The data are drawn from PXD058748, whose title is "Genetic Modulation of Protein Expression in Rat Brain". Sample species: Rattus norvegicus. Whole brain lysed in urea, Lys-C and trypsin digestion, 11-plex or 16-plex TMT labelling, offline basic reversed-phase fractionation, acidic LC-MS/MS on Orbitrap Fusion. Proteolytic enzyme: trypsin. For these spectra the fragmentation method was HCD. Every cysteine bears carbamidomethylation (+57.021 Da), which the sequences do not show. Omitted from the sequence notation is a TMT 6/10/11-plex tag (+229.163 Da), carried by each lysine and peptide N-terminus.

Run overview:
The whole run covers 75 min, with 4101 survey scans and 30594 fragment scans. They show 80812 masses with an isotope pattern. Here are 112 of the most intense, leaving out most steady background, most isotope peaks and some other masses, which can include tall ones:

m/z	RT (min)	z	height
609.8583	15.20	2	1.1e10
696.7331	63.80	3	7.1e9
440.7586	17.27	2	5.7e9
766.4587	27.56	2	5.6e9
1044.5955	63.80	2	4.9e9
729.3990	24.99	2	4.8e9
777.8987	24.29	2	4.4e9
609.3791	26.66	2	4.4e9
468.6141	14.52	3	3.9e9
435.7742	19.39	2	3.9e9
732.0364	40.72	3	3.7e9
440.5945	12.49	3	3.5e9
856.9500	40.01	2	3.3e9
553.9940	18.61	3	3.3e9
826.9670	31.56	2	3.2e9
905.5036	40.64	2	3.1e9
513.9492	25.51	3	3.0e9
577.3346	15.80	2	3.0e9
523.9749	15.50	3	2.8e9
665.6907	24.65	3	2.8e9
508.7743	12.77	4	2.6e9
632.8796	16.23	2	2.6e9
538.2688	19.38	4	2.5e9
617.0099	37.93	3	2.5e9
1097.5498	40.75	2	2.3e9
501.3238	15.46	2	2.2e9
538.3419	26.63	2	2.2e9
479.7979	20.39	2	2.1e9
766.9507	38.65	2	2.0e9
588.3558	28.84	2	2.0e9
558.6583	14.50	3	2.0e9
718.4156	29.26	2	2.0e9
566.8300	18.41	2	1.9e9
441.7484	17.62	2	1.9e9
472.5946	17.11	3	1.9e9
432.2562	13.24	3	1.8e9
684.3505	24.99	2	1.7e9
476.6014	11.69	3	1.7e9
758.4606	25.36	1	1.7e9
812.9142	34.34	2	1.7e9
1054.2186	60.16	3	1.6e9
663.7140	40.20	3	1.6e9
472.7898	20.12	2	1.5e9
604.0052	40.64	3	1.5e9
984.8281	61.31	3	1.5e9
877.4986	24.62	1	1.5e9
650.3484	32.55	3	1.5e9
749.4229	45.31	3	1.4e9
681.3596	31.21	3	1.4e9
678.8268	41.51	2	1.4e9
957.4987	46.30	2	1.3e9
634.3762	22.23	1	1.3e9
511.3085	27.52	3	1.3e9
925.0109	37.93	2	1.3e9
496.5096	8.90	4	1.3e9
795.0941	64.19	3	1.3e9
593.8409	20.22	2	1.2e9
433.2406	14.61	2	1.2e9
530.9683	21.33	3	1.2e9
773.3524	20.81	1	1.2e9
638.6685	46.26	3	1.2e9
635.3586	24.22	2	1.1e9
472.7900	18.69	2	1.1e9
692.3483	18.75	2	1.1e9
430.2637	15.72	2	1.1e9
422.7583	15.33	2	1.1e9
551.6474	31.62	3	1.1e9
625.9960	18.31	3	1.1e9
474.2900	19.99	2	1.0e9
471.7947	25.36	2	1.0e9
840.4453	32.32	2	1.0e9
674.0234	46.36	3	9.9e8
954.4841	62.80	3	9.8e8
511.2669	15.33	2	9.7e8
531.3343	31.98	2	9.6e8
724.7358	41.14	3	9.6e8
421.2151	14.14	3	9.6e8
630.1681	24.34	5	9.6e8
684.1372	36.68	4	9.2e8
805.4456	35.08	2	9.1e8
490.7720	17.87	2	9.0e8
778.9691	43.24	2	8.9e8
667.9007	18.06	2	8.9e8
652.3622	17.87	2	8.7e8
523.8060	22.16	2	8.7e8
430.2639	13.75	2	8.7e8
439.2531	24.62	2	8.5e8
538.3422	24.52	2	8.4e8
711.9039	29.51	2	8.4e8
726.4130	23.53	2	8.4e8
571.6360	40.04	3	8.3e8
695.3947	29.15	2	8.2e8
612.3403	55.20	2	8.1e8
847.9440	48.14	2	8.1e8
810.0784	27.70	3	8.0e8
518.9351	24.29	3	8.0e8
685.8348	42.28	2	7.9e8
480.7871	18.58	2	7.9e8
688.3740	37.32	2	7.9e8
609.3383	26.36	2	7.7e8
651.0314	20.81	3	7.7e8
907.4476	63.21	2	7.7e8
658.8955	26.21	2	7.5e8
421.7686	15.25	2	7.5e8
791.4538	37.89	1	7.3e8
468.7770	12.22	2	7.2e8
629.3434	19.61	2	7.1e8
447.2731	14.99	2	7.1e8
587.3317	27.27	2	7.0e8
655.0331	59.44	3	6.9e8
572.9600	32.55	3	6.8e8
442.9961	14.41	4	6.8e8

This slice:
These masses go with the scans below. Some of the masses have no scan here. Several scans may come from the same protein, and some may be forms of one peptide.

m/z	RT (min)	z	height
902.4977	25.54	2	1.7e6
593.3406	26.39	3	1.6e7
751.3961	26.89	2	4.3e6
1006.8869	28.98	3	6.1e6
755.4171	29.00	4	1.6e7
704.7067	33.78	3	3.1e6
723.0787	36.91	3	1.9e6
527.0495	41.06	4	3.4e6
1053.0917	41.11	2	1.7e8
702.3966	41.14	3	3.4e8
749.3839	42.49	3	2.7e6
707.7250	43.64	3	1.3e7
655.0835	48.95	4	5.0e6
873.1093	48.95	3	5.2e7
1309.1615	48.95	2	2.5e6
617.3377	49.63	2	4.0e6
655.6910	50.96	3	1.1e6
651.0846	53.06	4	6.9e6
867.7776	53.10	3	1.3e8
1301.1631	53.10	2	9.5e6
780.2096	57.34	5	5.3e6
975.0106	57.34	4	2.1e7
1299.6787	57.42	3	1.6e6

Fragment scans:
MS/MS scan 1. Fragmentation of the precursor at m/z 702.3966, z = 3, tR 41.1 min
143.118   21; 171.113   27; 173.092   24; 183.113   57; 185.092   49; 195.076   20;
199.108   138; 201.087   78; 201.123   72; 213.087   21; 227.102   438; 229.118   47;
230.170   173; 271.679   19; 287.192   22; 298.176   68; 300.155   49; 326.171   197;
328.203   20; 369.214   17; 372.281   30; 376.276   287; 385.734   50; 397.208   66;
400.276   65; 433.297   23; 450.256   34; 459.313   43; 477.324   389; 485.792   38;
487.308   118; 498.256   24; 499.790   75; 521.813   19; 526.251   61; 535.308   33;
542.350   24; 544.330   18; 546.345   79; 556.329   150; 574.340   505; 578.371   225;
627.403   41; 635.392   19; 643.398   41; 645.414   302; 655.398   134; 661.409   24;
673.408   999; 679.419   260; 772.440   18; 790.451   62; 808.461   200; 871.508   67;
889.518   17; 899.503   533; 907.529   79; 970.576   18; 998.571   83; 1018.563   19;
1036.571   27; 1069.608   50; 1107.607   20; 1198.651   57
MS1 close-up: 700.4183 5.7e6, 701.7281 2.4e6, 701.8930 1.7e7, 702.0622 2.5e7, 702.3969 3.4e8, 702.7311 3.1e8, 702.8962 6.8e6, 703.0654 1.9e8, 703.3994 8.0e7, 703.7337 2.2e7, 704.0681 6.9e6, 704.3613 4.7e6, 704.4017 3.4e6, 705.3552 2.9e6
Best hit: GLSSVPEVAEVETTTK
Est. probability: 99%
Peaks accounted for:
143.118   21 [int(VA-CO)]; 171.113   27 [int(VA)]; 173.092   24 [int(AE-CO)]; 183.113   57 [int(LS-H2O)]; 185.092   49 [unknown]; 195.076   20 [unknown];
199.108   138 [int(PE-CO)]; 201.087   78 [int(AE)]; 201.123   72 [int(LS)]; 213.087   21 [unknown]; 227.102   438 [int(PE)]; 229.118   47 [int(EV)];
230.170   173 [whole tag]; 271.679   19 [unknown]; 287.192   22 [b1]; 298.176   68 [unknown]; 300.155   49 [int(EVA)]; 326.171   197 [int(VPE)];
328.203   20 [unknown]; 369.214   17 [unknown]; 372.281   30 [a2]; 376.276   287 [y1]; 385.734   50 [unknown]; 397.208   66 [int(PEVA)];
400.276   65 [b2]; 433.297   23 [unknown]; 450.256   34 [unknown]; 459.313   43 [a3]; 477.324   389 [y2]; 485.792   38 [unknown];
487.308   118 [b3]; 498.256   24 [unknown]; 499.790   75 [unknown]; 521.813   19 [unknown]; 526.251   61 [int(PEVAE)]; 535.308   33 [unknown];
542.350   24 [unknown]; 544.330   18 [unknown]; 546.345   79 [a4]; 556.329   150 [b4-H2O]; 574.340   505 [b4]; 578.371   225 [y3];
627.403   41 [unknown]; 635.392   19 [unknown]; 643.398   41 [unknown]; 645.414   302 [a5]; 655.398   134 [b5-H2O]; 661.409   24 [y4-H2O];
673.408   999 [b5]; 679.419   260 [y4]; 772.440   18 [unknown]; 790.451   62 [y5-H2O]; 808.461   200 [y5]; 871.508   67 [a7];
889.518   17 [y6-H2O]; 899.503   533 [b7]; 907.529   79 [y6]; 970.576   18 [a8]; 998.571   83 [b8]; 1018.563   19 [y7-H2O];
1036.571   27 [y7]; 1069.608   50 [b9]; 1107.607   20 [y8]; 1198.651   57 [b10]

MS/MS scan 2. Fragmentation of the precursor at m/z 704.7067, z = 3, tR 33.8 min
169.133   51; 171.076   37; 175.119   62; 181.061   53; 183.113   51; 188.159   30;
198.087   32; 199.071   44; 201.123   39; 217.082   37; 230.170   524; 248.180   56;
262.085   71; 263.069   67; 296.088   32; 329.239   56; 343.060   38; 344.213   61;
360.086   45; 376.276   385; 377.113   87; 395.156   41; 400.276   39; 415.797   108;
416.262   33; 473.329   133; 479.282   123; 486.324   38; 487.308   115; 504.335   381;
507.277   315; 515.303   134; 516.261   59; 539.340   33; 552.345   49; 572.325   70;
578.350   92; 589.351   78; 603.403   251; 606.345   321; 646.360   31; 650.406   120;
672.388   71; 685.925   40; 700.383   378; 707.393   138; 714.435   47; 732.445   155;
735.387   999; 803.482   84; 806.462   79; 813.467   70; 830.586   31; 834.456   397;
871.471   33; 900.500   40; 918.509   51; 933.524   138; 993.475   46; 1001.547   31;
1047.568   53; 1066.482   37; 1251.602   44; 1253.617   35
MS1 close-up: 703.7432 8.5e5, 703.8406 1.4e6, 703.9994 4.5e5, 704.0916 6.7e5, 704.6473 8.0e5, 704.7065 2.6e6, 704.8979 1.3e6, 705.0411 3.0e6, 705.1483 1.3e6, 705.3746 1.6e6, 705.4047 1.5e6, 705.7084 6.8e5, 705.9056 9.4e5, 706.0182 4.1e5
Best hit: GGYVEVVNM(+15.99)DAEVQK
Est. probability: 99%
Peaks accounted for:
169.133   51 [unknown]; 171.076   37 [unknown]; 175.119   62 [unknown]; 181.061   53 [unknown]; 183.113   51 [unknown]; 188.159   30 [unknown];
198.087   32 [unknown]; 199.071   44 [unknown]; 201.123   39 [unknown]; 217.082   37 [unknown]; 230.170   524 [whole tag]; 248.180   56 [unknown];
262.085   71 [int(NM(+15.99))]; 263.069   67 [int(M(+15.99)D)]; 296.088   32 [unknown]; 329.239   56 [unknown]; 343.060   38 [unknown]; 344.213   61 [b2];
360.086   45 [unknown]; 376.276   385 [y1]; 377.113   87 [int(NM(+15.99)D)]; 395.156   41 [unknown]; 400.276   39 [unknown]; 415.797   108 [unknown];
416.262   33 [unknown]; 473.329   133 [unknown]; 479.282   123 [a3]; 486.324   38 [y2-H2O]; 487.308   115 [y2-NH3]; 504.335   381 [y2];
507.277   315 [b3]; 515.303   134 [unknown]; 516.261   59 [unknown]; 539.340   33 [unknown]; 552.345   49 [unknown]; 572.325   70 [unknown];
578.350   92 [a4]; 589.351   78 [unknown]; 603.403   251 [y3]; 606.345   321 [b4]; 646.360   31 [unknown]; 650.406   120 [unknown];
672.388   71 [unknown]; 685.925   40 [unknown]; 700.383   378 [unknown]; 707.393   138 [a5]; 714.435   47 [y4-H2O]; 732.445   155 [y4];
735.387   999 [b5]; 803.482   84 [y5]; 806.462   79 [a6]; 813.467   70 [unknown]; 830.586   31 [unknown]; 834.456   397 [b6];
871.471   33 [unknown]; 900.500   40 [y6-H2O]; 918.509   51 [y6]; 933.524   138 [b7]; 993.475   46 [unknown]; 1001.547   31 [y7-CH4SO];
1047.568   53 [b8]; 1066.482   37 [unknown]; 1251.602   44 [unknown]; 1253.617   35 [unknown]

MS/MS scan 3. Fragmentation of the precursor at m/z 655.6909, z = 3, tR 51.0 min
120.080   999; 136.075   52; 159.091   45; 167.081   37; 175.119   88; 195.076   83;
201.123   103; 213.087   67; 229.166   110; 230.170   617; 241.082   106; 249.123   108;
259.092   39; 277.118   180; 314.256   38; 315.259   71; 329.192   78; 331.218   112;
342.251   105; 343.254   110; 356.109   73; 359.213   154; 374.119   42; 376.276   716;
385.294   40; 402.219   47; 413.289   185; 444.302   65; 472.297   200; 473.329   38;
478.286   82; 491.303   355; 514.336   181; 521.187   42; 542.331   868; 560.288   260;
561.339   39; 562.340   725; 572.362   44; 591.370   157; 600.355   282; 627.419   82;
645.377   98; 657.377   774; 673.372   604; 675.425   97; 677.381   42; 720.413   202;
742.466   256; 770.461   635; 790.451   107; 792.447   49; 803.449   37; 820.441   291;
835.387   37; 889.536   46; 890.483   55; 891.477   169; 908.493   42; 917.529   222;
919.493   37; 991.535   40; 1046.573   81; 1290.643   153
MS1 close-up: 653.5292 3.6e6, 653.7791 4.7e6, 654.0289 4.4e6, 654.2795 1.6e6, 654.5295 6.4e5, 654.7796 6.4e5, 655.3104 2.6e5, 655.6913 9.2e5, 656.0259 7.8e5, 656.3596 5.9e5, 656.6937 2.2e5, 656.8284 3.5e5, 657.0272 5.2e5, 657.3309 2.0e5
Best hit: EIQGLFEEDIADK
Est. probability: 99%
Peaks accounted for:
120.080   999 [F immonium]; 136.075   52 [unknown]; 159.091   45 [unknown]; 167.081   37 [unknown]; 175.119   88 [unknown]; 195.076   83 [unknown];
201.123   103 [unknown]; 213.087   67 [unknown]; 229.166   110 [unknown]; 230.170   617 [whole tag]; 241.082   106 [int(EE-H2O)]; 249.123   108 [int(FE-CO)];
259.092   39 [int(EE)]; 277.118   180 [int(FE)]; 314.256   38 [unknown]; 315.259   71 [unknown]; 329.192   78 [unknown]; 331.218   112 [a1];
342.251   105 [unknown]; 343.254   110 [unknown]; 356.109   73 [int(EED-H2O)]; 359.213   154 [b1]; 374.119   42 [int(EED)]; 376.276   716 [y1];
385.294   40 [unknown]; 402.219   47 [unknown]; 413.289   185 [unknown]; 444.302   65 [a2]; 472.297   200 [b2]; 473.329   38 [unknown];
478.286   82 [unknown]; 491.303   355 [y2]; 514.336   181 [unknown]; 521.187   42 [int(FEED)]; 542.331   868 [unknown]; 560.288   260 [unknown];
561.339   39 [unknown]; 562.340   725 [y3]; 572.362   44 [a3]; 591.370   157 [unknown]; 600.355   282 [b3]; 627.419   82 [unknown];
645.377   98 [unknown]; 657.377   774 [b4]; 673.372   604 [unknown]; 675.425   97 [y4]; 677.381   42 [unknown]; 720.413   202 [unknown];
742.466   256 [a5]; 770.461   635 [b5]; 790.451   107 [y5]; 792.447   49 [unknown]; 803.449   37 [unknown]; 820.441   291 [unknown];
835.387   37 [unknown]; 889.536   46 [a6]; 890.483   55 [unknown]; 891.477   169 [unknown]; 908.493   42 [unknown]; 917.529   222 [b6];
919.493   37 [y6]; 991.535   40 [unknown]; 1046.573   81 [b7]; 1290.643   153 [b9]

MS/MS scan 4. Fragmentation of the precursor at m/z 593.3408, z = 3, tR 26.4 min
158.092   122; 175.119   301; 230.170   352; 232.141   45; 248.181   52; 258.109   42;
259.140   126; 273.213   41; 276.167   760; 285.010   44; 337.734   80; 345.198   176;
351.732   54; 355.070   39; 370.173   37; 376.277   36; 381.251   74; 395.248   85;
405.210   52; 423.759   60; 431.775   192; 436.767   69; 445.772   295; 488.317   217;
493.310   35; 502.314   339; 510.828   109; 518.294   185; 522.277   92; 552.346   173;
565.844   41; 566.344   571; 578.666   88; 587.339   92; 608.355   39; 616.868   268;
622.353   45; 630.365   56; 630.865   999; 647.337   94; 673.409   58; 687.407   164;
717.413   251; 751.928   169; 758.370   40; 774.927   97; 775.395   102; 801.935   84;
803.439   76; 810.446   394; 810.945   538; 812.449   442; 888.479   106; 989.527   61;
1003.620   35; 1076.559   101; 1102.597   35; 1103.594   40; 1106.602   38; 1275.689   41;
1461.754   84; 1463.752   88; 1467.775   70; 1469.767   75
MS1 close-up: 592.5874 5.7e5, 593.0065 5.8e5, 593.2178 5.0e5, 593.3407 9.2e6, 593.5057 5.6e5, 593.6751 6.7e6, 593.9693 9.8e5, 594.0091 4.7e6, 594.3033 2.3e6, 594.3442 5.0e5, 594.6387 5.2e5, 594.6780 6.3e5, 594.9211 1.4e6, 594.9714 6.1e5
Best hit: DKSTLQEIETR
Est. probability: 99%
Peaks accounted for:
158.092   122 [y1-NH3]; 175.119   301 [y1]; 230.170   352 [whole tag]; 232.141   45 [unknown]; 248.181   52 [unknown]; 258.109   42 [int(QE)];
259.140   126 [y2-NH3]; 273.213   41 [unknown]; 276.167   760 [y2]; 285.010   44 [unknown]; 337.734   80 [unknown]; 345.198   176 [b1];
351.732   54 [b2^2]; 355.070   39 [unknown]; 370.173   37 [unknown]; 376.277   36 [unknown]; 381.251   74 [unknown]; 395.248   85 [b3^2];
405.210   52 [y3]; 423.759   60 [unknown]; 431.775   192 [unknown]; 436.767   69 [b4-H2O^2]; 445.772   295 [b4^2]; 488.317   217 [unknown];
493.310   35 [b5-H2O^2]; 502.314   339 [b5^2]; 510.828   109 [unknown]; 518.294   185 [y4]; 522.277   92 [unknown]; 552.346   173 [unknown];
565.844   41 [unknown]; 566.344   571 [b6^2]; 578.666   88 [unknown]; 587.339   92 [precursor-H2O^3]; 608.355   39 [unknown]; 616.868   268 [unknown];
622.353   45 [b7-NH3^2]; 630.365   56 [unknown]; 630.865   999 [b7^2]; 647.337   94 [y5]; 673.409   58 [unknown]; 687.407   164 [b8^2];
717.413   251 [y10^2]; 751.928   169 [b9^2]; 758.370   40 [y6-NH3]; 774.927   97 [unknown]; 775.395   102 [y6]; 801.935   84 [unknown];
803.439   76 [unknown]; 810.446   394 [unknown]; 810.945   538 [unknown]; 812.449   442 [unknown]; 888.479   106 [y7]; 989.527   61 [y8];
1003.620   35 [b5]; 1076.559   101 [y9]; 1102.597   35 [unknown]; 1103.594   40 [unknown]; 1106.602   38 [unknown]; 1275.689   41 [unknown];
1461.754   84 [unknown]; 1463.752   88 [unknown]; 1467.775   70 [unknown]; 1469.767   75 [unknown]

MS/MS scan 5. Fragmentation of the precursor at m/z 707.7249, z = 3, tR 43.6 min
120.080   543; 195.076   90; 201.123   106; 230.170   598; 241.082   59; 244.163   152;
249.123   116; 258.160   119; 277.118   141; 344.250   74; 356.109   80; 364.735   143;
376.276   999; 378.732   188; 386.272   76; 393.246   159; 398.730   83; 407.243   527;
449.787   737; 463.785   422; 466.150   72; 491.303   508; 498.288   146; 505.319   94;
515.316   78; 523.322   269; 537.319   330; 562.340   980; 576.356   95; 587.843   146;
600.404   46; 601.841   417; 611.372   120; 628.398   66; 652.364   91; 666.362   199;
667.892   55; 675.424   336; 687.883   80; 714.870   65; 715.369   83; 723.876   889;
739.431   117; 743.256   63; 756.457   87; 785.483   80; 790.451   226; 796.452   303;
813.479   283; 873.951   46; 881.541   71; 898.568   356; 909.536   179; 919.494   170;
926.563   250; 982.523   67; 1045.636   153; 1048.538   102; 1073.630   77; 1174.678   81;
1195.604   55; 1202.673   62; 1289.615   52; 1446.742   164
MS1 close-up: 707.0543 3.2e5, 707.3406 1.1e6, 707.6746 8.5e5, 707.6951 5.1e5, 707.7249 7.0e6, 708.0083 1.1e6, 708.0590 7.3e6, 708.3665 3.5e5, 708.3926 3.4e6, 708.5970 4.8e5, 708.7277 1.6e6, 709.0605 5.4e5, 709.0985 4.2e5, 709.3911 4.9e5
Against scan 3, this peptide measures about 156.10 Da heavier. The peaks in common include that scan's y1, y2, y3, y4, y5 and y6. Moved by the same mass: that scan's b1 to 515.316 (b2 here), b2 to 628.398 (b3 here), b3 to 756.457 (b4 here), b4 to 813.479 (b5 here), b5 to 926.563 (b6 here).
Best hit: REIQGLFEEDIADK
Est. probability: 99%
Peaks accounted for:
120.080   543 [F immonium]; 195.076   90 [unknown]; 201.123   106 [unknown]; 230.170   598 [whole tag]; 241.082   59 [unknown]; 244.163   152 [unknown];
249.123   116 [int(FE-CO)]; 258.160   119 [b2^2]; 277.118   141 [int(FE)]; 344.250   74 [unknown]; 356.109   80 [unknown]; 364.735   143 [unknown];
376.276   999 [y1]; 378.732   188 [b4^2]; 386.272   76 [b1]; 393.246   159 [unknown]; 398.730   83 [b5-NH3^2]; 407.243   527 [b5^2];
449.787   737 [unknown]; 463.785   422 [b6^2]; 466.150   72 [unknown]; 491.303   508 [y2]; 498.288   146 [b2-NH3]; 505.319   94 [unknown];
515.316   78 [b2]; 523.322   269 [unknown]; 537.319   330 [b7^2]; 562.340   980 [y3]; 576.356   95 [unknown]; 587.843   146 [unknown];
600.404   46 [a3]; 601.841   417 [b8^2]; 611.372   120 [b3-NH3]; 628.398   66 [b3]; 652.364   91 [unknown]; 666.362   199 [b9^2];
667.892   55 [unknown]; 675.424   336 [y4]; 687.883   80 [unknown]; 714.870   65 [b10-H2O^2]; 715.369   83 [b10-NH3^2]; 723.876   889 [b10^2];
739.431   117 [b4-NH3]; 743.256   63 [unknown]; 756.457   87 [b4]; 785.483   80 [a5]; 790.451   226 [y5]; 796.452   303 [b5-NH3];
813.479   283 [b5]; 873.951   46 [unknown]; 881.541   71 [unknown]; 898.568   356 [a6]; 909.536   179 [b6-NH3]; 919.494   170 [y6];
926.563   250 [b6]; 982.523   67 [unknown]; 1045.636   153 [a7]; 1048.538   102 [y7]; 1073.630   77 [b7]; 1174.678   81 [a8];
1195.604   55 [y8]; 1202.673   62 [b8]; 1289.615   52 [unknown]; 1446.742   164 [b10]

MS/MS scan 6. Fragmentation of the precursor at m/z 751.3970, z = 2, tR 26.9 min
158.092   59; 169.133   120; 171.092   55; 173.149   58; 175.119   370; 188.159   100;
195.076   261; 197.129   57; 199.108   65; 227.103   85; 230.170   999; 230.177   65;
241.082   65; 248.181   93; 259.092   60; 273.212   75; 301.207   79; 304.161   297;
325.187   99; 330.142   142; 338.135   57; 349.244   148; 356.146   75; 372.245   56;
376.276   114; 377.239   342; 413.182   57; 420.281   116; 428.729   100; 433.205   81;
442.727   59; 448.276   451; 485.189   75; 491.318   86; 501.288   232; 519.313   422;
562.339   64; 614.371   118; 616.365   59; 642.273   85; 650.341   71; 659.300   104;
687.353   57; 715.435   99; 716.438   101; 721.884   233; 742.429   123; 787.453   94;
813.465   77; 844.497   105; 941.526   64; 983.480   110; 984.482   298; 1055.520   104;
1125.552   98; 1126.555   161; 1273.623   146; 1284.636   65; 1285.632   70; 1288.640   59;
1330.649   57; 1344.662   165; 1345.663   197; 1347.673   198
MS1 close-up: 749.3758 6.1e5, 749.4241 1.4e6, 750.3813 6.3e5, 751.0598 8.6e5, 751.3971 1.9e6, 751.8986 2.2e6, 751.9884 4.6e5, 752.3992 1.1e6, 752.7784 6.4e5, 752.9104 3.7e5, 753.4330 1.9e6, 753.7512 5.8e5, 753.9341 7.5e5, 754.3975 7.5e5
Best hit: FAAPVQPEEER
Est. probability: 99%
Peaks accounted for:
158.092   59 [y1-NH3]; 169.133   120 [unknown]; 171.092   55 [unknown]; 173.149   58 [unknown]; 175.119   370 [y1]; 188.159   100 [unknown];
195.076   261 [unknown]; 197.129   57 [unknown]; 199.108   65 [unknown]; 227.103   85 [unknown]; 230.170   999 [whole tag]; 230.177   65 [unknown];
241.082   65 [unknown]; 248.181   93 [unknown]; 259.092   60 [unknown]; 273.212   75 [unknown]; 301.207   79 [unknown]; 304.161   297 [y2];
325.187   99 [int(PVQ)]; 330.142   142 [unknown]; 338.135   57 [int(PEE-H2O)]; 349.244   148 [a1]; 356.146   75 [int(PEE)]; 372.245   56 [unknown];
376.276   114 [unknown]; 377.239   342 [b1]; 413.182   57 [unknown]; 420.281   116 [a2]; 428.729   100 [unknown]; 433.205   81 [y3];
442.727   59 [unknown]; 448.276   451 [b2]; 485.189   75 [int(PEEE)]; 491.318   86 [a3]; 501.288   232 [unknown]; 519.313   422 [b3];
562.339   64 [unknown]; 614.371   118 [unknown]; 616.365   59 [b4]; 642.273   85 [y5-NH3]; 650.341   71 [unknown]; 659.300   104 [y5];
687.353   57 [unknown]; 715.435   99 [b5]; 716.438   101 [unknown]; 721.884   233 [unknown]; 742.429   123 [unknown]; 787.453   94 [unknown];
813.465   77 [unknown]; 844.497   105 [unknown]; 941.526   64 [unknown]; 983.480   110 [y8]; 984.482   298 [unknown]; 1055.520   104 [unknown];
1125.552   98 [y10]; 1126.555   161 [unknown]; 1273.623   146 [unknown]; 1284.636   65 [unknown]; 1285.632   70 [unknown]; 1288.640   59 [unknown];
1330.649   57 [unknown]; 1344.662   165 [unknown]; 1345.663   197 [unknown]; 1347.673   198 [unknown]

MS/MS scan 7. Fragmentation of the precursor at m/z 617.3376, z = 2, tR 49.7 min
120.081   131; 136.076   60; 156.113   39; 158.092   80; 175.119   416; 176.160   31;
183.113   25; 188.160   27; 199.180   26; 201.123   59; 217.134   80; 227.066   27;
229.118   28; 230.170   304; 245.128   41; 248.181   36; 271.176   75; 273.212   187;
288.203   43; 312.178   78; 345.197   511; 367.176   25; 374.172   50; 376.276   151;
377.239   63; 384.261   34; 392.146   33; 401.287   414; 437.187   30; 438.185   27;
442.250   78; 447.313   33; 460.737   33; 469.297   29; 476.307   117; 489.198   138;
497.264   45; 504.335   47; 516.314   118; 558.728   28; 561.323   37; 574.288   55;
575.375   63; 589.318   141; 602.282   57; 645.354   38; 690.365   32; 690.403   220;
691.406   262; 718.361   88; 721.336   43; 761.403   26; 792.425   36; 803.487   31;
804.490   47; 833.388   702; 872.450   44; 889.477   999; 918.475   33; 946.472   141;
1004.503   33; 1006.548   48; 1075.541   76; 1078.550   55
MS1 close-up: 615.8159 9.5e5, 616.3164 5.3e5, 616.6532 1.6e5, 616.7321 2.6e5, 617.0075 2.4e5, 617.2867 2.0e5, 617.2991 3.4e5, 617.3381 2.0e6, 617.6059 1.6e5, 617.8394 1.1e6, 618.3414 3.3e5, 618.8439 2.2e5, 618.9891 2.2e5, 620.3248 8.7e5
Best hit: DPFEDLLR
Est. probability: 99%
Peaks accounted for:
120.081   131 [F immonium]; 136.076   60 [unknown]; 156.113   39 [unknown]; 158.092   80 [y1-NH3]; 175.119   416 [y1]; 176.160   31 [unknown];
183.113   25 [unknown]; 188.160   27 [unknown]; 199.180   26 [unknown]; 201.123   59 [int(DL-CO)]; 217.134   80 [int(PF-CO)]; 227.066   27 [unknown];
229.118   28 [int(DL)]; 230.170   304 [whole tag]; 245.128   41 [int(PF)]; 248.181   36 [unknown]; 271.176   75 [y2-NH3]; 273.212   187 [unknown];
288.203   43 [y2]; 312.178   78 [unknown]; 345.197   511 [b1]; 367.176   25 [unknown]; 374.172   50 [int(PFE)]; 376.276   151 [unknown];
377.239   63 [unknown]; 384.261   34 [y3-NH3]; 392.146   33 [int(FED)]; 401.287   414 [y3]; 437.187   30 [unknown]; 438.185   27 [unknown];
442.250   78 [b2]; 447.313   33 [unknown]; 460.737   33 [unknown]; 469.297   29 [unknown]; 476.307   117 [unknown]; 489.198   138 [int(PFED)];
497.264   45 [unknown]; 504.335   47 [unknown]; 516.314   118 [y4]; 558.728   28 [unknown]; 561.323   37 [a3]; 574.288   55 [unknown];
575.375   63 [unknown]; 589.318   141 [b3]; 602.282   57 [int(PFEDL)]; 645.354   38 [y5]; 690.365   32 [a4]; 690.403   220 [unknown];
691.406   262 [unknown]; 718.361   88 [b4]; 721.336   43 [unknown]; 761.403   26 [unknown]; 792.425   36 [y6]; 803.487   31 [unknown];
804.490   47 [unknown]; 833.388   702 [b5]; 872.450   44 [y7-NH3]; 889.477   999 [y7]; 918.475   33 [a6]; 946.472   141 [b6];
1004.503   33 [unknown]; 1006.548   48 [unknown]; 1075.541   76 [unknown]; 1078.550   55 [unknown]

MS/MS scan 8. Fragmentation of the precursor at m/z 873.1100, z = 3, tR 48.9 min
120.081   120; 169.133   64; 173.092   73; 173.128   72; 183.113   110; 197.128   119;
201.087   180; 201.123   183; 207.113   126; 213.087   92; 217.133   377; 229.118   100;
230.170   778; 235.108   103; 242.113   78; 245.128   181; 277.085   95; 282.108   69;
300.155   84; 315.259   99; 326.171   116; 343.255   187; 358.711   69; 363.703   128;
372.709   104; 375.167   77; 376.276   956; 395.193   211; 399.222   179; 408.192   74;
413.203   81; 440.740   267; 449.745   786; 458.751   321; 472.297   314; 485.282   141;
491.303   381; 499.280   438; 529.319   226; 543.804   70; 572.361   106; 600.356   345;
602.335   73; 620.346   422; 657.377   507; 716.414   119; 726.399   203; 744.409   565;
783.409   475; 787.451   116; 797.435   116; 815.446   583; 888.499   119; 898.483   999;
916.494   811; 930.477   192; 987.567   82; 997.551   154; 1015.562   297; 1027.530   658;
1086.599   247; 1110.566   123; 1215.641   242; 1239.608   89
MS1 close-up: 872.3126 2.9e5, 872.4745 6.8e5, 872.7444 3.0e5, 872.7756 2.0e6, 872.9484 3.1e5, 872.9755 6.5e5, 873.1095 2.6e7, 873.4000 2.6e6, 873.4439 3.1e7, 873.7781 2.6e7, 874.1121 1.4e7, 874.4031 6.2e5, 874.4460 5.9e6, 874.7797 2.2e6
Best hit: LEGAGSATVAEVEM(+15.99)PFYEDK
Est. probability: 99%
Peaks accounted for:
120.081   120 [F immonium]; 169.133   64 [unknown]; 173.092   73 [int(AT)]; 173.128   72 [int(TV-CO)]; 183.113   110 [int(TV-H2O)]; 197.128   119 [unknown];
201.087   180 [int(AE)]; 201.123   183 [int(TV)]; 207.113   126 [unknown]; 213.087   92 [unknown]; 217.133   377 [int(PF-CO)]; 229.118   100 [int(EV)];
230.170   778 [whole tag]; 235.108   103 [unknown]; 242.113   78 [unknown]; 245.128   181 [int(PF)]; 277.085   95 [int(EM(+15.99))]; 282.108   69 [unknown];
300.155   84 [int(VAE)]; 315.259   99 [a1]; 326.171   116 [unknown]; 343.255   187 [b1]; 358.711   69 [unknown]; 363.703   128 [unknown];
372.709   104 [unknown]; 375.167   77 [unknown]; 376.276   956 [y1]; 395.193   211 [unknown]; 399.222   179 [int(VAEV)]; 408.192   74 [int(PFY)];
413.203   81 [unknown]; 440.740   267 [unknown]; 449.745   786 [unknown]; 458.751   321 [unknown]; 472.297   314 [b2]; 485.282   141 [unknown];
491.303   381 [y2]; 499.280   438 [unknown]; 529.319   226 [b3]; 543.804   70 [unknown]; 572.361   106 [a4]; 600.356   345 [b4];
602.335   73 [y3-H2O]; 620.346   422 [y3]; 657.377   507 [b5]; 716.414   119 [a6]; 726.399   203 [b6-H2O]; 744.409   565 [b6];
783.409   475 [y4]; 787.451   116 [a7]; 797.435   116 [b7-H2O]; 815.446   583 [b7]; 888.499   119 [a8]; 898.483   999 [b8-H2O];
916.494   811 [b8]; 930.477   192 [y5]; 987.567   82 [a9]; 997.551   154 [b9-H2O]; 1015.562   297 [b9]; 1027.530   658 [y6];
1086.599   247 [b10]; 1110.566   123 [y7-CH4SO]; 1215.641   242 [b11]; 1239.608   89 [y8-CH4SO]

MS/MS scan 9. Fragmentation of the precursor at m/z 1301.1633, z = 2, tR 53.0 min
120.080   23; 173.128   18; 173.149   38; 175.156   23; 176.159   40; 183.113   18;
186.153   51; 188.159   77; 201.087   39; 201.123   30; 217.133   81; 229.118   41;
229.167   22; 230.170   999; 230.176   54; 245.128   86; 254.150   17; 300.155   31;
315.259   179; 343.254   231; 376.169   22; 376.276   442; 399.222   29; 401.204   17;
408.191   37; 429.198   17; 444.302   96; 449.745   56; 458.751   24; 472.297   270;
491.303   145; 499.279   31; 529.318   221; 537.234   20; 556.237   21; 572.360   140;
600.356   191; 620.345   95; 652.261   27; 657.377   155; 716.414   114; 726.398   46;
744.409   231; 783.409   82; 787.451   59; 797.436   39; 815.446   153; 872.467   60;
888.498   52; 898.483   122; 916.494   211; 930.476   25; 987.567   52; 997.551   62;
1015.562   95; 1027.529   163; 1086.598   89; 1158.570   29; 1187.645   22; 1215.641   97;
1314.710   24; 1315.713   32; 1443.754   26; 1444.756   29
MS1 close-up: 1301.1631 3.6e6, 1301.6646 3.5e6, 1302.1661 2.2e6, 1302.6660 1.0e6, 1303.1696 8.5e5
Compared with scan 8, this peptide measures about 16.00 Da lighter. Recurring here: scan 8's b10, b11, y1, y2, y3, y4, y5 and y6.
Best hit: LEGAGSATVAEVEMPFYEDK
Est. probability: 99%
Peaks accounted for:
120.080   23 [F immonium]; 173.128   18 [int(TV-CO)]; 173.149   38 [unknown]; 175.156   23 [unknown]; 176.159   40 [unknown]; 183.113   18 [int(TV-H2O)];
186.153   51 [unknown]; 188.159   77 [unknown]; 201.087   39 [int(AE)]; 201.123   30 [int(TV)]; 217.133   81 [int(PF-CO)]; 229.118   41 [int(EV)];
229.167   22 [unknown]; 230.170   999 [whole tag]; 230.176   54 [unknown]; 245.128   86 [int(PF)]; 254.150   17 [unknown]; 300.155   31 [int(VAE)];
315.259   179 [a1]; 343.254   231 [b1]; 376.169   22 [int(MPF)]; 376.276   442 [y1]; 399.222   29 [int(VAEV)]; 401.204   17 [int(TVAE)];
408.191   37 [int(PFY)]; 429.198   17 [int(AEVE)]; 444.302   96 [a2]; 449.745   56 [unknown]; 458.751   24 [unknown]; 472.297   270 [b2];
491.303   145 [y2]; 499.279   31 [unknown]; 529.318   221 [b3]; 537.234   20 [int(PFYE)]; 556.237   21 [unknown]; 572.360   140 [a4];
600.356   191 [b4]; 620.345   95 [y3]; 652.261   27 [int(PFYED)]; 657.377   155 [b5]; 716.414   114 [a6]; 726.398   46 [b6-H2O];
744.409   231 [b6]; 783.409   82 [y4]; 787.451   59 [a7]; 797.436   39 [b7-H2O]; 815.446   153 [b7]; 872.467   60 [unknown];
888.498   52 [a8]; 898.483   122 [b8-H2O]; 916.494   211 [b8]; 930.476   25 [y5]; 987.567   52 [a9]; 997.551   62 [b9-H2O];
1015.562   95 [b9]; 1027.529   163 [y6]; 1086.598   89 [b10]; 1158.570   29 [y7]; 1187.645   22 [a11]; 1215.641   97 [b11];
1314.710   24 [b12]; 1315.713   32 [b12 M+1]; 1443.754   26 [b13]; 1444.756   29 [b13 M+1]

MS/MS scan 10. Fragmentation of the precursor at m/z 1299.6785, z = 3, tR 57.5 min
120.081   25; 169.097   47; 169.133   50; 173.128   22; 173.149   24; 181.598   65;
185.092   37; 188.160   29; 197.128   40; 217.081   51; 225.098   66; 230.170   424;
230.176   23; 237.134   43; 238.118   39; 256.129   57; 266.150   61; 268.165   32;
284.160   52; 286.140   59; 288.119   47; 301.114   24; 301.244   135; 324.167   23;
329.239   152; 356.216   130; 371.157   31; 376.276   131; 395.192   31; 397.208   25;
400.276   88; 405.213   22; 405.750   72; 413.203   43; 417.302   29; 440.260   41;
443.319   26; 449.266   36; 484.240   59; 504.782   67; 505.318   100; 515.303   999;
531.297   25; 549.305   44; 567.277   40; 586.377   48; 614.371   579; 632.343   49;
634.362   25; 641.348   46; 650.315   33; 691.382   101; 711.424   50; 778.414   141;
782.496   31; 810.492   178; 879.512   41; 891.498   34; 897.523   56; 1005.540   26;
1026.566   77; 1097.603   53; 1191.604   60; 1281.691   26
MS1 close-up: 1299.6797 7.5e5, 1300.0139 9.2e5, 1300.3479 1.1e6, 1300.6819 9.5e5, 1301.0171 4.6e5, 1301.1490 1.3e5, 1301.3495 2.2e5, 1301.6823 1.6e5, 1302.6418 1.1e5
Best hit: VADVPVSEATTVLGDVHSPAVEGFVGENISGEEK
Est. probability: 99%
Peaks accounted for:
120.081   25 [F immonium]; 169.097   47 [int(PA)]; 169.133   50 [int(VP-CO)]; 173.128   22 [unknown]; 173.149   24 [unknown]; 181.598   65 [unknown];
185.092   37 [int(SP)]; 188.160   29 [unknown]; 197.128   40 [int(VP)]; 217.081   51 [int(SE)]; 225.098   66 [int(HS)]; 230.170   424 [whole tag];
230.176   23 [unknown]; 237.134   43 [int(VH)]; 238.118   39 [int(SPA-H2O)]; 256.129   57 [int(SPA)]; 266.150   61 [int(PVS-H2O)]; 268.165   32 [int(PAV)];
284.160   52 [int(PVS)]; 286.140   59 [int(ADV)]; 288.119   47 [int(SEA)]; 301.114   24 [int(GEN)]; 301.244   135 [a1]; 324.167   23 [int(VHS)];
329.239   152 [b1]; 356.216   130 [unknown]; 371.157   31 [unknown]; 376.276   131 [y1]; 395.192   31 [unknown]; 397.208   25 [int(PAVE)];
400.276   88 [b2]; 405.213   22 [unknown]; 405.750   72 [unknown]; 413.203   43 [int(PVSE)]; 417.302   29 [unknown]; 440.260   41 [unknown];
443.319   26 [unknown]; 449.266   36 [unknown]; 484.240   59 [int(PVSEA)]; 504.782   67 [unknown]; 505.318   100 [y2]; 515.303   999 [b3];
531.297   25 [unknown]; 549.305   44 [unknown]; 567.277   40 [unknown]; 586.377   48 [a4]; 614.371   579 [b4]; 632.343   49 [unknown];
634.362   25 [y3]; 641.348   46 [unknown]; 650.315   33 [unknown]; 691.382   101 [y4]; 711.424   50 [b5]; 778.414   141 [y5];
782.496   31 [a6]; 810.492   178 [b6]; 879.512   41 [b7-H2O]; 891.498   34 [y6]; 897.523   56 [b7]; 1005.540   26 [y7];
1026.566   77 [b8]; 1097.603   53 [b9]; 1191.604   60 [y9]; 1281.691   26 [b11-H2O]

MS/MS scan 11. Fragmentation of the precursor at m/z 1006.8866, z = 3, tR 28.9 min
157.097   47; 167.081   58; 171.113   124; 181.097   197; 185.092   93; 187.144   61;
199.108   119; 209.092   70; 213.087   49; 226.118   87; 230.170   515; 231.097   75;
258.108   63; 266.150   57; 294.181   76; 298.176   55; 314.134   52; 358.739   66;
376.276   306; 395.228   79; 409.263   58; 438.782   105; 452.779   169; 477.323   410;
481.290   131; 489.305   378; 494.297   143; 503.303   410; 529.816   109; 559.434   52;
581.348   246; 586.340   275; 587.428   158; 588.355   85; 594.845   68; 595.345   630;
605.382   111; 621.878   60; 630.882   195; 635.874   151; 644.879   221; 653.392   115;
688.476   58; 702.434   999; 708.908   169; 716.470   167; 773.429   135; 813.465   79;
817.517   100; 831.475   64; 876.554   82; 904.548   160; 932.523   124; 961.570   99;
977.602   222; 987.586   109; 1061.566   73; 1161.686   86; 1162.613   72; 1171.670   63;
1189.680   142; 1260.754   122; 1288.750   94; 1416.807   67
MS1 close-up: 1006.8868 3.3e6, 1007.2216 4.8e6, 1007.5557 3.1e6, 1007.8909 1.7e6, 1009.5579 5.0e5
Best hit: KETSTPSVQEPTLTETEPQTK
Est. probability: 99%
Peaks accounted for:
157.097   47 [int(PS-CO)]; 167.081   58 [int(PS-H2O)]; 171.113   124 [int(TP-CO)]; 181.097   197 [int(TP-H2O)]; 185.092   93 [int(PS)]; 187.144   61 [unknown];
199.108   119 [int(TP)]; 209.092   70 [unknown]; 213.087   49 [int(ET-H2O)]; 226.118   87 [int(PQ)]; 230.170   515 [whole tag]; 231.097   75 [int(ET)];
258.108   63 [int(QE)]; 266.150   57 [unknown]; 294.181   76 [unknown]; 298.176   55 [unknown]; 314.134   52 [unknown]; 358.739   66 [b2^2];
376.276   306 [y1]; 395.228   79 [unknown]; 409.263   58 [b3^2]; 438.782   105 [unknown]; 452.779   169 [b4^2]; 477.323   410 [y2];
481.290   131 [unknown]; 489.305   378 [unknown]; 494.297   143 [b5-H2O^2]; 503.303   410 [b5^2]; 529.816   109 [unknown]; 559.434   52 [a1];
581.348   246 [unknown]; 586.340   275 [b7-H2O^2]; 587.428   158 [b1]; 588.355   85 [y3-NH3]; 594.845   68 [unknown]; 595.345   630 [b7^2];
605.382   111 [y3]; 621.878   60 [unknown]; 630.882   195 [unknown]; 635.874   151 [b8-H2O^2]; 644.879   221 [b8^2]; 653.392   115 [unknown];
688.476   58 [a2]; 702.434   999 [y4]; 708.908   169 [b9^2]; 716.470   167 [b2]; 773.429   135 [b10^2]; 813.465   79 [y5-H2O];
817.517   100 [b3]; 831.475   64 [y5]; 876.554   82 [a4]; 904.548   160 [b4]; 932.523   124 [y6]; 961.570   99 [unknown];
977.602   222 [unknown]; 987.586   109 [b5-H2O]; 1061.566   73 [y7]; 1161.686   86 [a7]; 1162.613   72 [y8]; 1171.670   63 [b7-H2O];
1189.680   142 [b7]; 1260.754   122 [a8]; 1288.750   94 [b8]; 1416.807   67 [b9]

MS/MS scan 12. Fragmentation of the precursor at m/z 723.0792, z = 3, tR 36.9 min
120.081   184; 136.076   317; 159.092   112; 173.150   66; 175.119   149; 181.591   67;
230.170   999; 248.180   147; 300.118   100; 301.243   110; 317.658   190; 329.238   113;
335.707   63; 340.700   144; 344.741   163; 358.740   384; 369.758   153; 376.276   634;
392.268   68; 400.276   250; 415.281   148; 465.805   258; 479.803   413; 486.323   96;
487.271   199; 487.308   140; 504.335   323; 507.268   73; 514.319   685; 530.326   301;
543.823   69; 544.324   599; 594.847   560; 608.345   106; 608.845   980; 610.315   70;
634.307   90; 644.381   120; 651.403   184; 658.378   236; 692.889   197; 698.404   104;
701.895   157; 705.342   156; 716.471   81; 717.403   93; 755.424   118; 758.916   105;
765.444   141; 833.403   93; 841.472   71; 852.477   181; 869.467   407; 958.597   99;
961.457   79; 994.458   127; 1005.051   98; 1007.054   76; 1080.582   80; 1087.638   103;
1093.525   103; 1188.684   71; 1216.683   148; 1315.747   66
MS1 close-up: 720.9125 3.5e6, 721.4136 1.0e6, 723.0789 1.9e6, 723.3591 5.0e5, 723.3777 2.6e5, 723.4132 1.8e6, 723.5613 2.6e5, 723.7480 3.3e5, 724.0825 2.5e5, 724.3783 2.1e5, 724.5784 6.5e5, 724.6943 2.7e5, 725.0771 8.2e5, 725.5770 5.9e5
Best hit: KELEEEVSNFQK
Est. probability: 99%
Peaks accounted for:
120.081   184 [F immonium]; 136.076   317 [unknown]; 159.092   112 [unknown]; 173.150   66 [unknown]; 175.119   149 [unknown]; 181.591   67 [unknown];
230.170   999 [whole tag]; 248.180   147 [unknown]; 300.118   100 [unknown]; 301.243   110 [unknown]; 317.658   190 [unknown]; 329.238   113 [unknown];
335.707   63 [unknown]; 340.700   144 [unknown]; 344.741   163 [unknown]; 358.740   384 [b2^2]; 369.758   153 [unknown]; 376.276   634 [y1];
392.268   68 [unknown]; 400.276   250 [unknown]; 415.281   148 [b3^2]; 465.805   258 [unknown]; 479.803   413 [b4^2]; 486.323   96 [y2-H2O];
487.271   199 [unknown]; 487.308   140 [y2-NH3]; 504.335   323 [y2]; 507.268   73 [unknown]; 514.319   685 [unknown]; 530.326   301 [unknown];
543.823   69 [unknown]; 544.324   599 [b5^2]; 594.847   560 [unknown]; 608.345   106 [unknown]; 608.845   980 [b6^2]; 610.315   70 [unknown];
634.307   90 [unknown]; 644.381   120 [unknown]; 651.403   184 [y3]; 658.378   236 [b7^2]; 692.889   197 [b8-H2O^2]; 698.404   104 [unknown];
701.895   157 [b8^2]; 705.342   156 [unknown]; 716.471   81 [b2]; 717.403   93 [precursor-NH3^3]; 755.424   118 [unknown]; 758.916   105 [b9^2];
765.444   141 [y4]; 833.403   93 [unknown]; 841.472   71 [unknown]; 852.477   181 [y5]; 869.467   407 [unknown]; 958.597   99 [b4];
961.457   79 [unknown]; 994.458   127 [unknown]; 1005.051   98 [unknown]; 1007.054   76 [unknown]; 1080.582   80 [y7]; 1087.638   103 [b5];
1093.525   103 [unknown]; 1188.684   71 [a6]; 1216.683   148 [b6]; 1315.747   66 [b7]

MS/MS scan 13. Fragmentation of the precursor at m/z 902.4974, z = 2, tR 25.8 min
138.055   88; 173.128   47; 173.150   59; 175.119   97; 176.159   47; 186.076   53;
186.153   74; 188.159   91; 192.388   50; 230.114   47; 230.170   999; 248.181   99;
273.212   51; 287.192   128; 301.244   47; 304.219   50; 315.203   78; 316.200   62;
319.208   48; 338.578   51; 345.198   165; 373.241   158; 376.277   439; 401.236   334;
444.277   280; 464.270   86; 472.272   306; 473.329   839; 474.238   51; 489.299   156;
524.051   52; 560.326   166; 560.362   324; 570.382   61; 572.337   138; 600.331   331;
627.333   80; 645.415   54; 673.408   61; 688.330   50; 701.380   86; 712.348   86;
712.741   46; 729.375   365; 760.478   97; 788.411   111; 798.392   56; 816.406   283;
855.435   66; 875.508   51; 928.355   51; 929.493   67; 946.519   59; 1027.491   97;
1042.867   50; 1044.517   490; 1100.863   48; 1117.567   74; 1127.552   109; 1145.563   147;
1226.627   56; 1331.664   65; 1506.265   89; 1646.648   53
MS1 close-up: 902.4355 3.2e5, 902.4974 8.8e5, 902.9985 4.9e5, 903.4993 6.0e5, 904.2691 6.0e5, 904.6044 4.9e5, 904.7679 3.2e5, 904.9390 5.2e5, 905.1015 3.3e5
Best hit: GNAQESLDTVSPK
Est. probability: 99%
Peaks accounted for:
138.055   88 [unknown]; 173.128   47 [unknown]; 173.150   59 [unknown]; 175.119   97 [unknown]; 176.159   47 [unknown]; 186.076   53 [unknown];
186.153   74 [unknown]; 188.159   91 [unknown]; 192.388   50 [unknown]; 230.114   47 [unknown]; 230.170   999 [whole tag]; 248.181   99 [unknown];
273.212   51 [unknown]; 287.192   128 [b1]; 301.244   47 [unknown]; 304.219   50 [unknown]; 315.203   78 [unknown]; 316.200   62 [unknown];
319.208   48 [unknown]; 338.578   51 [unknown]; 345.198   165 [unknown]; 373.241   158 [a2]; 376.277   439 [y1]; 401.236   334 [b2];
444.277   280 [a3]; 464.270   86 [unknown]; 472.272   306 [b3]; 473.329   839 [y2]; 474.238   51 [unknown]; 489.299   156 [unknown];
524.051   52 [unknown]; 560.326   166 [unknown]; 560.362   324 [y3]; 570.382   61 [unknown]; 572.337   138 [a4]; 600.331   331 [b4];
627.333   80 [unknown]; 645.415   54 [unknown]; 673.408   61 [unknown]; 688.330   50 [unknown]; 701.380   86 [a5]; 712.348   86 [b5-NH3];
712.741   46 [unknown]; 729.375   365 [b5]; 760.478   97 [y5]; 788.411   111 [a6]; 798.392   56 [b6-H2O]; 816.406   283 [b6];
855.435   66 [unknown]; 875.508   51 [y6]; 928.355   51 [unknown]; 929.493   67 [b7]; 946.519   59 [unknown]; 1027.491   97 [b8-NH3];
1042.867   50 [unknown]; 1044.517   490 [b8]; 1100.863   48 [unknown]; 1117.567   74 [a9]; 1127.552   109 [b9-H2O]; 1145.563   147 [b9];
1226.627   56 [b10-H2O]; 1331.664   65 [b11]; 1506.265   89 [unknown]; 1646.648   53 [unknown]

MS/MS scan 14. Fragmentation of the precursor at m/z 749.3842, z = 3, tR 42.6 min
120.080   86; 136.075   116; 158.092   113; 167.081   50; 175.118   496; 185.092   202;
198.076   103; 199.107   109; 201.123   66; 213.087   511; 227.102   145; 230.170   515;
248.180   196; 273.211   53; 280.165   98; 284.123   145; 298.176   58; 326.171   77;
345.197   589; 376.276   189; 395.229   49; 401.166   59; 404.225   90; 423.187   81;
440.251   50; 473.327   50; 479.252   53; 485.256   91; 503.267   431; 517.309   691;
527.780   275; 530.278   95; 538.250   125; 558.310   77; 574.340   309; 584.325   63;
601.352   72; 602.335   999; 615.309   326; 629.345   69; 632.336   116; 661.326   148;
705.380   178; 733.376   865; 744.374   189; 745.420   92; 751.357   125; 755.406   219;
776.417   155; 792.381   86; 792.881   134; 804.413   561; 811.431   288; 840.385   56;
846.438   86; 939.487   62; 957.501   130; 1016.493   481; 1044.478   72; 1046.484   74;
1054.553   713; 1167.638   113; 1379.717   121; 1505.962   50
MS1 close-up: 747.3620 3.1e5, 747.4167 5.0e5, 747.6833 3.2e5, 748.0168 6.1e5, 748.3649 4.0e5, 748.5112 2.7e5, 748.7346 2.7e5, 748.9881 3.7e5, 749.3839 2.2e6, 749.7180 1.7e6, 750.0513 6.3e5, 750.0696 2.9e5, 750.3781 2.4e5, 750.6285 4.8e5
Best hit: NGTVM(+15.99)APDLPEMLDLAGTR
Est. probability: 50%
Other contenders: NGTVMAPDLPEM(+15.99)LDLAGTR (40%)
Peaks accounted for (best match):
120.080   86 [unknown]; 136.075   116 [unknown]; 158.092   113 [y1-NH3]; 167.081   50 [unknown]; 175.118   496 [y1]; 185.092   202 [unknown];
198.076   103 [unknown]; 199.107   109 [unknown]; 201.123   66 [unknown]; 213.087   511 [unknown]; 227.102   145 [unknown]; 230.170   515 [whole tag];
248.180   196 [unknown]; 273.211   53 [unknown]; 280.165   98 [unknown]; 284.123   145 [unknown]; 298.176   58 [unknown]; 326.171   77 [unknown];
345.197   589 [unknown]; 376.276   189 [unknown]; 395.229   49 [unknown]; 401.166   59 [unknown]; 404.225   90 [y4]; 423.187   81 [unknown];
440.251   50 [unknown]; 473.327   50 [unknown]; 479.252   53 [unknown]; 485.256   91 [b3-NH3]; 503.267   431 [unknown]; 517.309   691 [y5];
527.780   275 [unknown]; 530.278   95 [unknown]; 538.250   125 [unknown]; 558.310   77 [unknown]; 574.340   309 [unknown]; 584.325   63 [b4-NH3];
601.352   72 [b4]; 602.335   999 [unknown]; 615.309   326 [y6-NH3]; 629.345   69 [unknown]; 632.336   116 [y6]; 661.326   148 [unknown];
705.380   178 [unknown]; 733.376   865 [unknown]; 744.374   189 [unknown]; 745.420   92 [y7]; 751.357   125 [unknown]; 755.406   219 [unknown];
776.417   155 [unknown]; 792.381   86 [unknown]; 792.881   134 [unknown]; 804.413   561 [unknown]; 811.431   288 [unknown]; 840.385   56 [unknown];
846.438   86 [unknown]; 939.487   62 [unknown]; 957.501   130 [unknown]; 1016.493   481 [unknown]; 1044.478   72 [unknown]; 1046.484   74 [unknown];
1054.553   713 [unknown]; 1167.638   113 [unknown]; 1379.717   121 [unknown]; 1505.962   50 [unknown]

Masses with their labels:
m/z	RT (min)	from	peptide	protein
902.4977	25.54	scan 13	GNAQESLDTVSPK	Map2
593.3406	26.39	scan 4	DKSTLQEIETR	Ngef
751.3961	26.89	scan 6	FAAPVQPEEER	Map2
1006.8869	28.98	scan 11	KETSTPSVQEPTLTETEPQTK	Map2
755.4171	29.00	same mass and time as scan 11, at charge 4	KETSTPSVQEPTLTETEPQTK	Map2
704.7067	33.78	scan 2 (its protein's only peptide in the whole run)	GGYVEVVNM(+15.99)DAEVQK	Gpt (rests on one peptide)
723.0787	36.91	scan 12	KELEEEVSNFQK	Septin11
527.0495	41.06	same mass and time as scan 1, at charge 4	GLSSVPEVAEVETTTK	Map2
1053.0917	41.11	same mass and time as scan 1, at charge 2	GLSSVPEVAEVETTTK	Map2
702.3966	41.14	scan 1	GLSSVPEVAEVETTTK	Map2
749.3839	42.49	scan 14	NGTVM(+15.99)APDLPEMLDLAGTR (site uncertain)	Map2
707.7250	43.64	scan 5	REIQGLFEEDIADK	Map2
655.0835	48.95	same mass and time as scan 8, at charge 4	LEGAGSATVAEVEM(+15.99)PFYEDK	Map2
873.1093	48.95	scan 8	LEGAGSATVAEVEM(+15.99)PFYEDK	Map2
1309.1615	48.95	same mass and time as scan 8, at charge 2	LEGAGSATVAEVEM(+15.99)PFYEDK	Map2
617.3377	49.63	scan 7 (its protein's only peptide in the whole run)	DPFEDLLR	Dennd1a (rests on one peptide)
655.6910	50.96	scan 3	EIQGLFEEDIADK	Map2
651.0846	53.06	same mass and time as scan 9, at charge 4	LEGAGSATVAEVEMPFYEDK	Map2
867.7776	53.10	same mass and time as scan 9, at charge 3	LEGAGSATVAEVEMPFYEDK	Map2
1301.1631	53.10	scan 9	LEGAGSATVAEVEMPFYEDK	Map2
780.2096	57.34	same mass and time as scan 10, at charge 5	VADVPVSEATTVLGDVHSPAVEGFVGENISGEEK	Map2
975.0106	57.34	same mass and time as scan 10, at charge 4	VADVPVSEATTVLGDVHSPAVEGFVGENISGEEK	Map2
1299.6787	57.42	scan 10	VADVPVSEATTVLGDVHSPAVEGFVGENISGEEK	Map2

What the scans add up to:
- Scans 1, 3, 5, 6, 8, 9, 10, 11, 13 and 14: 9 peptides of Microtubule-associated protein 2 (Map2, P15146). These scans cover residues 380-413, 421-441, 531-544, 547-566, 600-612, 802-820, 1021-1036 and 1318-1328 of its 1861 residues.